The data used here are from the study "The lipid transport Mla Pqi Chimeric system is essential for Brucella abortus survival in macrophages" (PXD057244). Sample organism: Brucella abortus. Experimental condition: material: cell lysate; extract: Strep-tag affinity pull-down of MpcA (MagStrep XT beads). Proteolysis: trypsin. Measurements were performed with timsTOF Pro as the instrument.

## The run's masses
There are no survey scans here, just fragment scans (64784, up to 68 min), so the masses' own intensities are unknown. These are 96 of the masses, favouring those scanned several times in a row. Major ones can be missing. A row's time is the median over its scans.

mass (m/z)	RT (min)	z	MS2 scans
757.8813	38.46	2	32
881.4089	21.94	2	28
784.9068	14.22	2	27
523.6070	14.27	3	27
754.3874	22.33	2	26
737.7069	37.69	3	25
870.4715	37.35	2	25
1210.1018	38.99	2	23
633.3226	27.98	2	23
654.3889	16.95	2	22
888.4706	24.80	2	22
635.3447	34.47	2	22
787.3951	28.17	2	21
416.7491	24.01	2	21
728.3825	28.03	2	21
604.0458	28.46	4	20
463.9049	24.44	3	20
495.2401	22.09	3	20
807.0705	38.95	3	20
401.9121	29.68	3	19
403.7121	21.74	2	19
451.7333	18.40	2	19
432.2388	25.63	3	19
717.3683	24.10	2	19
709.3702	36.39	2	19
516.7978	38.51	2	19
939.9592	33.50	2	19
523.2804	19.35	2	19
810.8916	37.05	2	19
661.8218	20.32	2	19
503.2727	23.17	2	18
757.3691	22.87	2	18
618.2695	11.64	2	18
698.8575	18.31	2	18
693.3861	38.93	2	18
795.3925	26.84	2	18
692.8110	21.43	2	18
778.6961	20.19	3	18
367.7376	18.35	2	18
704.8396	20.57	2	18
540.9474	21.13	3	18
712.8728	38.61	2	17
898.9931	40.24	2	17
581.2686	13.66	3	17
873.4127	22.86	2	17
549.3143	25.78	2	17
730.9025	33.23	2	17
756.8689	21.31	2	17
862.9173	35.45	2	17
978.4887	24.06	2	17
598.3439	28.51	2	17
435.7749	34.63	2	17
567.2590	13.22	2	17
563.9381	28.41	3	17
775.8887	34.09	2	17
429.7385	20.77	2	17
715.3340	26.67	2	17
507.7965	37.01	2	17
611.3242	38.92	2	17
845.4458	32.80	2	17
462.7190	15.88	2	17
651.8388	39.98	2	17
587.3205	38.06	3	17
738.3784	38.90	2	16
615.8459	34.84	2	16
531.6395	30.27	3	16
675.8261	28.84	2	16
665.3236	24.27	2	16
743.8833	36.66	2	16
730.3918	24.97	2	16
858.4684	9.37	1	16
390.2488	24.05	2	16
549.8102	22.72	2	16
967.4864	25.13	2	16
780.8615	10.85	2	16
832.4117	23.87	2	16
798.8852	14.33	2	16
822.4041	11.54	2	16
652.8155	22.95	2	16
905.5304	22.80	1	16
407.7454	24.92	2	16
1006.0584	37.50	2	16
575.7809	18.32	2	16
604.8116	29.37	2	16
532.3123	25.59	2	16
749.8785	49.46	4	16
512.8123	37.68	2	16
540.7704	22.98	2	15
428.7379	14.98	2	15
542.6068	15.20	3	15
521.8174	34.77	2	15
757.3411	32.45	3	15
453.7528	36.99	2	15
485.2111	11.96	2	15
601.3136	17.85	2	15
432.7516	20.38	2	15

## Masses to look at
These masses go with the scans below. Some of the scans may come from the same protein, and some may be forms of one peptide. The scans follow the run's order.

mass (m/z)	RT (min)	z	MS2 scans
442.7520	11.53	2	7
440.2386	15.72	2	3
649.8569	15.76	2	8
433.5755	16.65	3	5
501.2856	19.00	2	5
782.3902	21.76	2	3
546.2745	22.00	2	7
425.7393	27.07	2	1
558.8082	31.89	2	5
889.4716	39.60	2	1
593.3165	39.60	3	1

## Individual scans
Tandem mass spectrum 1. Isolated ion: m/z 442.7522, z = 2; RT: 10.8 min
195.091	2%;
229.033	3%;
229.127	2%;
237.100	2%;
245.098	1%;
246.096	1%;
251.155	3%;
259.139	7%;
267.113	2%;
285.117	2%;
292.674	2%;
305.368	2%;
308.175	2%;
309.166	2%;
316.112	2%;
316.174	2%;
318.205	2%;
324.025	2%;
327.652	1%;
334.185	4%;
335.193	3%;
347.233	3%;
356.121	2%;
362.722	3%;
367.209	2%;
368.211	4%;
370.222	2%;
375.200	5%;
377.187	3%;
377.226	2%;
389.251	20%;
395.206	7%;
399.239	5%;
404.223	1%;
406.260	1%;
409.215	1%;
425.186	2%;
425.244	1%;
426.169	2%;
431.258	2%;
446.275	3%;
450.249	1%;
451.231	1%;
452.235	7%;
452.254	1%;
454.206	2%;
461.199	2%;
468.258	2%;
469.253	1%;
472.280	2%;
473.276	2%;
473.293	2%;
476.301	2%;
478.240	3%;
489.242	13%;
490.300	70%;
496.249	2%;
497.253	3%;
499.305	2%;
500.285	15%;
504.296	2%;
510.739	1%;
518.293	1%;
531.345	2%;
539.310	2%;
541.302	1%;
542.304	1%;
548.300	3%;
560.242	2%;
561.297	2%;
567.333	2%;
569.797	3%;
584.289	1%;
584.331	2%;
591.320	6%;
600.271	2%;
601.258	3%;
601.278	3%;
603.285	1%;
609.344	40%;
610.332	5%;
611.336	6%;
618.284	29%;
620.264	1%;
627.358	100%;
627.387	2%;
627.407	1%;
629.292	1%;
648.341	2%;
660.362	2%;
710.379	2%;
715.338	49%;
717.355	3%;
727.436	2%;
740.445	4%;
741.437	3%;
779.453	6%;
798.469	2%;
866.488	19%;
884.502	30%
Interpretation: SGIHTITR
ID confidence: 99%
From: Beta-ketoacyl synthase (BruAb1_0865, Q57DQ3)
Explained peaks: 259.139 [y2-NH3], 308.175 [internal GIH], 367.209 [a4], 377.187 [b4-H2O], 389.251 [y3], 395.206 [b4], 399.239 [y7²⁺], 468.258 [a5], 472.280 [y4-H2O], 473.276 [y4-NH3], 478.240 [b5-H2O], 490.300 [y4], 496.249 [b5], 591.320 [b6-H2O], 609.344 [b6], 610.332 [y5-NH3], 627.358 [y5], 710.379 [b7], 740.445 [y6], 779.453 [y7-H2O], 884.502 [precursor]
Apparently also in the isolation window: GIPENEAR [z=2] - 375.200 [y3], 489.242 [y4], 618.284 [y5], 715.338 [y6]

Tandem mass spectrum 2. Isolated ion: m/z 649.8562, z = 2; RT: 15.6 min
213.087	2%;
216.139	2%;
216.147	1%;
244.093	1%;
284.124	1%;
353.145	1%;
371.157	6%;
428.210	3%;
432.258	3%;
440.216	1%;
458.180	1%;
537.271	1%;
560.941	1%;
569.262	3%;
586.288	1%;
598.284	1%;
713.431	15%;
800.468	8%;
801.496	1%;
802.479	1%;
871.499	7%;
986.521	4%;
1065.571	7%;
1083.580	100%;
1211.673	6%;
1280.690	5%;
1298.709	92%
Interpretation: SKPDASPAIGTVR
ID confidence: 99%
From: Beta-ketoacyl synthase (BruAb1_0865, Q57DQ3)
Explained peaks: 213.087 [internal PD], 284.124 [internal PDA], 371.157 [internal PDAS], 428.210 [b4], 432.258 [y4], 569.262 [b6-NH3], 586.288 [b6], 713.431 [y7], 800.468 [y8], 871.499 [y9], 986.521 [y10], 1065.571 [y11-H2O], 1083.580 [y11], 1211.673 [y12], 1298.709 [precursor]

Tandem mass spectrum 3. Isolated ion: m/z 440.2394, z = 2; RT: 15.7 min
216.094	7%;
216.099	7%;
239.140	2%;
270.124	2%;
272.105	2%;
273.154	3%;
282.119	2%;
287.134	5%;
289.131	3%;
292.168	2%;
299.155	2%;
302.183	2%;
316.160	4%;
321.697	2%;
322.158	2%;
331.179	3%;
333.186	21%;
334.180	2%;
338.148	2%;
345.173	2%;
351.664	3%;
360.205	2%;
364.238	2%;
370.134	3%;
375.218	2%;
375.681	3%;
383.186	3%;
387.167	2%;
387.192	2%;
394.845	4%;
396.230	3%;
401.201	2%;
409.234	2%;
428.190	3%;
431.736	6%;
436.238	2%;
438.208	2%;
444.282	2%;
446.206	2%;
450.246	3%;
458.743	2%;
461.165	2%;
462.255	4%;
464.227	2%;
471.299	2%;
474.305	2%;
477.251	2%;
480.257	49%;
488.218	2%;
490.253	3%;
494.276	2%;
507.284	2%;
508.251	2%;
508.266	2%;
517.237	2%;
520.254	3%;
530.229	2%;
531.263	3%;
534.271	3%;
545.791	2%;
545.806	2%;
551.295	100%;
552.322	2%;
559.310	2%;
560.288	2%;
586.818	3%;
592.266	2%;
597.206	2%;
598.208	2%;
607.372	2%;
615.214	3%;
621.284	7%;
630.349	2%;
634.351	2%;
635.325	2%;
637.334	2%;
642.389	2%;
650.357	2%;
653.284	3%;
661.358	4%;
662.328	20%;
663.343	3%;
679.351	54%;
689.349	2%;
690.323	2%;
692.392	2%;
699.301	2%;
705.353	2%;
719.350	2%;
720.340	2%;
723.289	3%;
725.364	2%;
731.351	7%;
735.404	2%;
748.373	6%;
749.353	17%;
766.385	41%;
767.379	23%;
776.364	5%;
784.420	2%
Interpretation: LSQAFGTR
ID confidence: 99%
From: Beta-ketoacyl synthase (BruAb1_0865, Q57DQ3)
Explained peaks: 216.099 [internal SQ], 287.134 [internal SQA], 316.160 [y3-NH3], 331.179 [y6-H2O²⁺], 333.186 [y3], 383.186 [b4-NH3], 480.257 [y4], 534.271 [y5-NH3], 551.295 [y5], 662.328 [y6-NH3], 679.351 [y6], 705.353 [b7], 748.373 [y7-H2O], 749.353 [y7-NH3], 766.385 [y7]

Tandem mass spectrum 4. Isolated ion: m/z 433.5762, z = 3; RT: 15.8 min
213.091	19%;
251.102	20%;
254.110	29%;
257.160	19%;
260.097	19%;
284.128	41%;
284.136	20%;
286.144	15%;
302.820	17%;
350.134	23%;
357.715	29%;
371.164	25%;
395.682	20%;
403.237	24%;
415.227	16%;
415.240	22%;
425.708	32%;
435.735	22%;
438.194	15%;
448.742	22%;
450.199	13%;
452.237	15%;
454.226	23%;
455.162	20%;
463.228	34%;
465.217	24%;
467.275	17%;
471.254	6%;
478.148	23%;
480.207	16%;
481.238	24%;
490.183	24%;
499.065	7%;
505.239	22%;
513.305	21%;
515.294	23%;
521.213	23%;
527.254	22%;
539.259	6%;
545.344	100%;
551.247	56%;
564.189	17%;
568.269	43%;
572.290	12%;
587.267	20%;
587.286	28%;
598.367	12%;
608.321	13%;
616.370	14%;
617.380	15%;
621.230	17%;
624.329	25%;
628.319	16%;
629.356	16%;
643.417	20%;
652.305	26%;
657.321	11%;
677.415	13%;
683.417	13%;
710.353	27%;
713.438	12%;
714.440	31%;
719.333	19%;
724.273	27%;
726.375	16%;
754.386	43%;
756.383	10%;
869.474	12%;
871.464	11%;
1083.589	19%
Interpretation: SKPDASPAIGTVR
ID confidence: 90%
From: Beta-ketoacyl synthase (BruAb1_0865, Q57DQ3)
Explained peaks: 257.160 [y2-NH3], 284.128 [internal PDA], 415.227 [y4-NH3], 454.226 [b10-NH3²⁺], 481.238 [b5-H2O], 545.344 [y5], 568.269 [b6-H2O], 598.367 [y6-H2O], 713.438 [y7], 754.386 [b8], 1083.589 [y11]

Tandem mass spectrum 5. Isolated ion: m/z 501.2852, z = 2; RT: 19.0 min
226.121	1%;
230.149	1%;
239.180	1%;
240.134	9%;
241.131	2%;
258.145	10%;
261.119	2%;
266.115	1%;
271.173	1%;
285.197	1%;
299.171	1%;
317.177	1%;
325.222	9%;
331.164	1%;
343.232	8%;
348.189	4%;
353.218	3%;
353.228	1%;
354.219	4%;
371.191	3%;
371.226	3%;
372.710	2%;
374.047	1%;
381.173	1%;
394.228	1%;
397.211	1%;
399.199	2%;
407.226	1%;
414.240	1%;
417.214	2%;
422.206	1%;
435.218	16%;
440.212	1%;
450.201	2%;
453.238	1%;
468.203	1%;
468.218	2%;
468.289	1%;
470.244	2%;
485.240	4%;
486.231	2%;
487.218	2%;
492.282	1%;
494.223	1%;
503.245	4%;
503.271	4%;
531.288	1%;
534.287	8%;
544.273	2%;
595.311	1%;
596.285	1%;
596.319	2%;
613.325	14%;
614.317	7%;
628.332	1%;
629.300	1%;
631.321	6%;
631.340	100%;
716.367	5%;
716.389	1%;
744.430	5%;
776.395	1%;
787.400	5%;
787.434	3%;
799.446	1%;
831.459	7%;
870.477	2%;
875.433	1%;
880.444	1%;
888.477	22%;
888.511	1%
Interpretation: LGSIPVSSNK
ID confidence: 99%
From: Beta-ketoacyl synthase (BruAb1_0865, Q57DQ3)
Explained peaks: 230.149 [a3], 240.134 [b3-H2O], 258.145 [b3], 331.164 [y3-NH3], 343.232 [a4], 348.189 [y3], 353.218 [b4-H2O], 371.191 [internal PVSS], 371.226 [b4], 372.710 [y7²⁺], 407.226 [y8-H2O²⁺], 417.214 [y4-H2O], 435.218 [y4], 468.289 [b5], 492.282 [precursor-H2O²⁺], 534.287 [y5], 613.325 [y6-H2O], 614.317 [y6-NH3], 631.340 [y6], 744.430 [y7], 831.459 [y8], 870.477 [y9-H2O], 888.477 [y9]

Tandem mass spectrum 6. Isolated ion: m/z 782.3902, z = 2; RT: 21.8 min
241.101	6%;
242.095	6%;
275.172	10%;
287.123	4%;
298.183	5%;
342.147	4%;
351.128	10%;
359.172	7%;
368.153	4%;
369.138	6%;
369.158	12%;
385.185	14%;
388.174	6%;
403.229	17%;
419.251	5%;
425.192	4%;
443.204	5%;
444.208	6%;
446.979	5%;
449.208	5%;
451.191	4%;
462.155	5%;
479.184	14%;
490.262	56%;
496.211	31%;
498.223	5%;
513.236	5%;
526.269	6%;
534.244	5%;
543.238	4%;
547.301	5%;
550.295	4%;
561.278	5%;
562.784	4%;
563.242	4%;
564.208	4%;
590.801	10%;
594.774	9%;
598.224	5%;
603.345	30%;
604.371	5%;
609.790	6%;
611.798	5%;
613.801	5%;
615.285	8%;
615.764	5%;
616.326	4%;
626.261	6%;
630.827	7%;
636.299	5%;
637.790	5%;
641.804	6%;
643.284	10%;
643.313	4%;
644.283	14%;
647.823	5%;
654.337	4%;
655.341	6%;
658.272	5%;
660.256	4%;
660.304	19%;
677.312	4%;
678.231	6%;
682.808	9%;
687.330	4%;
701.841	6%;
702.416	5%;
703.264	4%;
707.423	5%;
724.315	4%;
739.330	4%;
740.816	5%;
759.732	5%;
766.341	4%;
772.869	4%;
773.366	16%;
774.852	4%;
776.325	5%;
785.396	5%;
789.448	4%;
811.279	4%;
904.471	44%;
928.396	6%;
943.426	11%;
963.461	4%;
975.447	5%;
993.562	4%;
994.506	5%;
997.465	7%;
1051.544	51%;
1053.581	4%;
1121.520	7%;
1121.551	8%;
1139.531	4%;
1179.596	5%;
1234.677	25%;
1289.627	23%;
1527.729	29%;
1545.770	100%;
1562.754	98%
Interpretation: not identified

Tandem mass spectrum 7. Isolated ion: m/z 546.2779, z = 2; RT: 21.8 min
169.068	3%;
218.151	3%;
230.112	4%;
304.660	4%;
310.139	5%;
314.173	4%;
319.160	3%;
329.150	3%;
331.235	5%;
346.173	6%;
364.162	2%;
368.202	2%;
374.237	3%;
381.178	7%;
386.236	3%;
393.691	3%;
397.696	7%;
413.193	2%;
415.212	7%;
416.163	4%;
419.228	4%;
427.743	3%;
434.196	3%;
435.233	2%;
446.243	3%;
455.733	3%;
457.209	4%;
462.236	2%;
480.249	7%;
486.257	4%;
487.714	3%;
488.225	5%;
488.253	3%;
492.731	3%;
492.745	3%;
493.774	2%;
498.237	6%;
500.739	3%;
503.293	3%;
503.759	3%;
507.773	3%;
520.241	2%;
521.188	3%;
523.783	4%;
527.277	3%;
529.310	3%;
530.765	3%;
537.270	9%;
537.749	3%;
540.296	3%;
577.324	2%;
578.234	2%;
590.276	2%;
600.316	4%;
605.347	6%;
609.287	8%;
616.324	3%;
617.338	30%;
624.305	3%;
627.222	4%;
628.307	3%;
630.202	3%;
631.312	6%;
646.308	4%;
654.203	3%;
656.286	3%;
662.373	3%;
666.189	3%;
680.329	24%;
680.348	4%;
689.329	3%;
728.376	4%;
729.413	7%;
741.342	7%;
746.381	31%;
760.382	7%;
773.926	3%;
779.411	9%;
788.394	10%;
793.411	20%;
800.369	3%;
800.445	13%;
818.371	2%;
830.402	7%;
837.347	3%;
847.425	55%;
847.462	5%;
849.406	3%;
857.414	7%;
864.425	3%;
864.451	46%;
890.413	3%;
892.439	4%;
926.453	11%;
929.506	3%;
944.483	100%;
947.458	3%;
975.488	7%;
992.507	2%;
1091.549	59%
Interpretation: FPTENLNTR
ID confidence: 99%
From: Beta-ketoacyl synthase (BruAb1_0865, Q57DQ3)
Explained peaks: 346.173 [b3], 415.212 [y7-H2O²⁺], 457.209 [b4-H2O], 503.293 [y4], 537.270 [precursor-H2O²⁺], 600.316 [y5-NH3], 617.338 [y5], 728.376 [y6-H2O], 746.381 [y6], 830.402 [y7-NH3], 847.425 [y7], 926.453 [y8-H2O], 944.483 [y8], 1091.549 [precursor]

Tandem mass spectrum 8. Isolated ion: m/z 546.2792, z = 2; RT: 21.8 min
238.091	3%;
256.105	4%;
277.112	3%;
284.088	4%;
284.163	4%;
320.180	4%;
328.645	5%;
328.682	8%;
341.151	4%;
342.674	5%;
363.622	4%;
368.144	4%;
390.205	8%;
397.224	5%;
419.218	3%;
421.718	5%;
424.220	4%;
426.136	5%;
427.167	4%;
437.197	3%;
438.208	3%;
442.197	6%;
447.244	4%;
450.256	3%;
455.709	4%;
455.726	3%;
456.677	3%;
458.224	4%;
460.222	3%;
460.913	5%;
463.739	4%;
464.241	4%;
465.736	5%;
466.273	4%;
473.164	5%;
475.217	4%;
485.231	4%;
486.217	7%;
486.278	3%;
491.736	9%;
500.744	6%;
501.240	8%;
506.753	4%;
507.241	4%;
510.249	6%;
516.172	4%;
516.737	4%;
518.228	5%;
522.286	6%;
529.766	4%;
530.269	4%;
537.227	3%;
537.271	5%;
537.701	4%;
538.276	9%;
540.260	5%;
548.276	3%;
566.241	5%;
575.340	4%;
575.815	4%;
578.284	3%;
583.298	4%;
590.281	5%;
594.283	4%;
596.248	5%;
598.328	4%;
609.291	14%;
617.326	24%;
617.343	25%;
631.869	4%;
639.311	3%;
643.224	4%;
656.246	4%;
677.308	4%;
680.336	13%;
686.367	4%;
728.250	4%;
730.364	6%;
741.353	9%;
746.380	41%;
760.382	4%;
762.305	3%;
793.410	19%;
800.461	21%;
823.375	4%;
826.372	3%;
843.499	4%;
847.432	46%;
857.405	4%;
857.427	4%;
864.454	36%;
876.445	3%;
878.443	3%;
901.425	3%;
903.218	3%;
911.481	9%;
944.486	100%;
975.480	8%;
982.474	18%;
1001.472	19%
The same precursor as scan 7 and at about the same time. The peaks in common include scan 7's y5, y6, y7 and y8.
Interpretation: FPTENLNTR
ID confidence: 95%
From: Beta-ketoacyl synthase (BruAb1_0865, Q57DQ3)
Explained peaks: 390.205 [y3], 424.220 [y7²⁺], 442.197 [internal PTEN], 458.224 [internal TENL], 463.739 [y8-H2O²⁺], 464.241 [y8-NH3²⁺], 475.217 [b4], 486.278 [y4-NH3], 537.271 [precursor-H2O²⁺], 617.343 [y5], 746.380 [y6], 847.432 [y7], 944.486 [y8]

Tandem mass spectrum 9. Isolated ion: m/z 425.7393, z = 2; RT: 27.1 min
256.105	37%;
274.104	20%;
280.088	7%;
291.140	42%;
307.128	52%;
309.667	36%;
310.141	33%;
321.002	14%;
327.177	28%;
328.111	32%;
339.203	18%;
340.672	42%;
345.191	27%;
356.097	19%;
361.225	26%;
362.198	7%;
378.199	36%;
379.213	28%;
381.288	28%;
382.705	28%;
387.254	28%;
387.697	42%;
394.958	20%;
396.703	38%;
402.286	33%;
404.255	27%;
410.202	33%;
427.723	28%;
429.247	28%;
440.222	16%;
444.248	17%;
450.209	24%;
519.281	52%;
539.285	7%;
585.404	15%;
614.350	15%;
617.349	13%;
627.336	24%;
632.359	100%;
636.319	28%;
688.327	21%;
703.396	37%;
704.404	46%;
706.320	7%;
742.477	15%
Interpretation: FALDASVK
ID confidence: 85%
From: Beta-ketoacyl synthase (BruAb1_0865, Q57DQ3)
Explained peaks: 404.255 [y4], 519.281 [y5], 614.350 [y6-H2O], 632.359 [y6], 703.396 [y7]

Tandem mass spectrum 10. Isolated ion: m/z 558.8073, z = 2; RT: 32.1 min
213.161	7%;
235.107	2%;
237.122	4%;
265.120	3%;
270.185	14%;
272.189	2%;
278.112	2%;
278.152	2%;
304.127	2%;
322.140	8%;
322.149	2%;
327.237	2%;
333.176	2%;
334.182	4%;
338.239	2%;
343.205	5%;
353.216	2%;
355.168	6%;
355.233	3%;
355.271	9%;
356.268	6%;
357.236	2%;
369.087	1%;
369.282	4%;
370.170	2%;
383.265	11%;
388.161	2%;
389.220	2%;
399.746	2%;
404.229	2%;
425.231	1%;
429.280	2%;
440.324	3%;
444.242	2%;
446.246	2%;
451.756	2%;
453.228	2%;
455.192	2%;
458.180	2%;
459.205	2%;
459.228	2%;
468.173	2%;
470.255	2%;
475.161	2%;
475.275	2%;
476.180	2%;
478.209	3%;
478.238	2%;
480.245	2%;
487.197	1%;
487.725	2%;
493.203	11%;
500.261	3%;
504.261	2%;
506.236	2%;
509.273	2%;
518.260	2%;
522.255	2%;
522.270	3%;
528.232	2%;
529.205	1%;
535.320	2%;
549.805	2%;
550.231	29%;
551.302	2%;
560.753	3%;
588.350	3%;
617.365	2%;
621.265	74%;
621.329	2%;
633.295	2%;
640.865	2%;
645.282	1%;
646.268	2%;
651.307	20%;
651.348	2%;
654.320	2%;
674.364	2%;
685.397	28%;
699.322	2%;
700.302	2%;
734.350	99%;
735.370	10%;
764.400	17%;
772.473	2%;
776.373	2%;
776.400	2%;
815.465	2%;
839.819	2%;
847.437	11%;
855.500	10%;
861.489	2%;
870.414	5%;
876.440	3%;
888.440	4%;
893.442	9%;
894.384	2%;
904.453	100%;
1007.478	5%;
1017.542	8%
Interpretation: VLGILAGC[+57.0215]GEK
ID confidence: 99%
From: Beta-ketoacyl synthase (BruAb1_0865, Q57DQ3)
Explained peaks: 213.161 [b2], 270.185 [b3], 333.176 [y3], 355.233 [internal GILA], 355.271 [a4], 383.265 [b4], 476.180 [y4-NH3], 493.203 [y4], 500.261 [y10-H2O²⁺], 509.273 [y10²⁺], 549.805 [precursor-H2O²⁺], 550.231 [y5], 621.265 [y6], 734.350 [y7], 847.437 [y8], 904.453 [y9], 1017.542 [y10]

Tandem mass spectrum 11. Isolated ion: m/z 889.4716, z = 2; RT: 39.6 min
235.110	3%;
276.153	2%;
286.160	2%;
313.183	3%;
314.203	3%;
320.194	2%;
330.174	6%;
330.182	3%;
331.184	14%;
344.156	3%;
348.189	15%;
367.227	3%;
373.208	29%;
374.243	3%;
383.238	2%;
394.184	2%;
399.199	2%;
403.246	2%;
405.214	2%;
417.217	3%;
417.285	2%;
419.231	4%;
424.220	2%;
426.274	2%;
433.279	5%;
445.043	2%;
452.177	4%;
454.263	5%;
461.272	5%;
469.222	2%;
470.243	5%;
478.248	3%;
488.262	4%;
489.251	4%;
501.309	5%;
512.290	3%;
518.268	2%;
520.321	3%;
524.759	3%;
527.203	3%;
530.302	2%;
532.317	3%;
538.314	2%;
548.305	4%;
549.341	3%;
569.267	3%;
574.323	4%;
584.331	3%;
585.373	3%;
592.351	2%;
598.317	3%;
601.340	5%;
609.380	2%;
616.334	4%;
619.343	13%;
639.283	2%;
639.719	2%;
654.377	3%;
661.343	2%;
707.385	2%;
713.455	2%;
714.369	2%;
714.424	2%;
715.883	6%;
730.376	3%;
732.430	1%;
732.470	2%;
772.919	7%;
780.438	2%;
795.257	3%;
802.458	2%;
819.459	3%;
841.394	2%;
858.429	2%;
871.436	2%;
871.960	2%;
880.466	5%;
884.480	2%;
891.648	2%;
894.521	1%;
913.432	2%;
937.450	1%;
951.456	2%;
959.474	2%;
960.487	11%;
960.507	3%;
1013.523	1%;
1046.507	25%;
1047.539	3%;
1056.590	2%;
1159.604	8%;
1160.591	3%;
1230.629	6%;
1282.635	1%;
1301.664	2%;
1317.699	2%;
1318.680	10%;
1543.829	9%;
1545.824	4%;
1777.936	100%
Interpretation: FSLLSALSTQNDKPEK
ID confidence: 99%
From: Beta-ketoacyl synthase (BruAb1_0865, Q57DQ3)
Explained peaks: 235.110 [b2], 276.153 [y2], 320.194 [a3], 330.182 [b3-H2O], 344.156 [internal TQN], 348.189 [b3], 373.208 [y3], 433.279 [a4], 461.272 [b4], 501.309 [y4], 530.302 [b5-H2O], 548.305 [b5], 598.317 [y5-H2O], 601.340 [b6-H2O], 616.334 [y5], 619.343 [b6], 714.424 [b7-H2O], 715.883 [y13²⁺], 730.376 [y6], 732.430 [b7], 819.459 [b8], 841.394 [y7-NH3], 858.429 [y7], 880.466 [precursor-H2O²⁺], 959.474 [y8], 1046.507 [y9], 1159.604 [y10], 1230.629 [y11], 1543.829 [y14], 1777.936 [precursor]

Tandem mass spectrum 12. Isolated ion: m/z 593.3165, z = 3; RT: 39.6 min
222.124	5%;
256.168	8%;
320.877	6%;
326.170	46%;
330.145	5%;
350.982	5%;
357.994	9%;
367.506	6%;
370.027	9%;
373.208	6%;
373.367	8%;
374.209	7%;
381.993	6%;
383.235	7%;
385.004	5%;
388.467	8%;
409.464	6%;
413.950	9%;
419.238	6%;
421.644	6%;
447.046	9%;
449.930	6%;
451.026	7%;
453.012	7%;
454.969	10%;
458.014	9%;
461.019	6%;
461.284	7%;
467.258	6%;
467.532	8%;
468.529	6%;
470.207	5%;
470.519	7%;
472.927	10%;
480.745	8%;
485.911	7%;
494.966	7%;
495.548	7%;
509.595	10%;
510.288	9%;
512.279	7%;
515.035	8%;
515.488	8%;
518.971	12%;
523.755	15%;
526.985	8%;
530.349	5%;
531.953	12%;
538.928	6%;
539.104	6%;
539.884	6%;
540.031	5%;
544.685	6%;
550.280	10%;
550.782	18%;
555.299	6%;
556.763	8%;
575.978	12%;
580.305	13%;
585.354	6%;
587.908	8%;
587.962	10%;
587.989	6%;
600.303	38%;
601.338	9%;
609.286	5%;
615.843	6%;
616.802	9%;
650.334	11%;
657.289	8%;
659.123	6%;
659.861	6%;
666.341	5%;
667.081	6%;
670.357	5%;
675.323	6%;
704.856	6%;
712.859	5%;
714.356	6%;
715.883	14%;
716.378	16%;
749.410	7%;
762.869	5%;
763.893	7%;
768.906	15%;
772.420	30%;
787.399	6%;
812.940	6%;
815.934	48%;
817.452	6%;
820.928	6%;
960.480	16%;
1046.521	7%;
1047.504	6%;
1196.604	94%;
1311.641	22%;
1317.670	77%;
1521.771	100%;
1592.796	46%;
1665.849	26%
Same neutral mass as scan 11, at another charge and at about the same time. The peaks in common include that scan's b4, y3, y9 and y13²⁺.
Interpretation: FSLLSALSTQNDKPEK
ID confidence: 90%
From: Beta-ketoacyl synthase (BruAb1_0865, Q57DQ3)
Explained peaks: 373.208 [y3], 461.284 [b4], 523.755 [y9²⁺], 580.305 [y10²⁺], 601.338 [b6-H2O], 650.334 [y12-H2O²⁺], 715.883 [y13²⁺], 716.378 [y13²⁺ M+1], 763.893 [y14-NH3²⁺], 772.420 [y14²⁺], 815.934 [y15²⁺], 1046.521 [y9], 1317.670 [y12]
Apparently also in the isolation window: LAAPIDPHNVC[+57.0215]MLGIR [z=3] - 256.168 [b3], 1196.604 [y10], 1311.641 [y11], 1521.771 [y13]

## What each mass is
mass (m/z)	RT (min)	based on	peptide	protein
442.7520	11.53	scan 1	SGIHTITR	Beta-ketoacyl synthase (Q57DQ3)
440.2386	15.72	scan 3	LSQAFGTR	Beta-ketoacyl synthase (Q57DQ3)
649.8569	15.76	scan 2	SKPDASPAIGTVR	Beta-ketoacyl synthase (Q57DQ3)
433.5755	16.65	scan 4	SKPDASPAIGTVR	Beta-ketoacyl synthase (Q57DQ3)
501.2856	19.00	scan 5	LGSIPVSSNK	Beta-ketoacyl synthase (Q57DQ3)
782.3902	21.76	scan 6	unlabelled	-
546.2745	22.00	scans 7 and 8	FPTENLNTR	Beta-ketoacyl synthase (Q57DQ3)
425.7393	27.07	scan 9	FALDASVK	Beta-ketoacyl synthase (Q57DQ3)
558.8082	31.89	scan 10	VLGILAGC[+57.0215]GEK	Beta-ketoacyl synthase (Q57DQ3)
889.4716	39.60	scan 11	FSLLSALSTQNDKPEK	Beta-ketoacyl synthase (Q57DQ3)
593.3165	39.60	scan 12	FSLLSALSTQNDKPEK	Beta-ketoacyl synthase (Q57DQ3)

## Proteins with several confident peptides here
- Scans 1, 2, 3, 4, 5, 7, 8, 9, 10, 11 and 12: 8 peptides of Beta-ketoacyl synthase (BruAb1_0865, Q57DQ3). These scans cover residues 40-56, 116-123, 158-165, 214-229, 265-275, 284-296 and 338-347 of its 425 residues.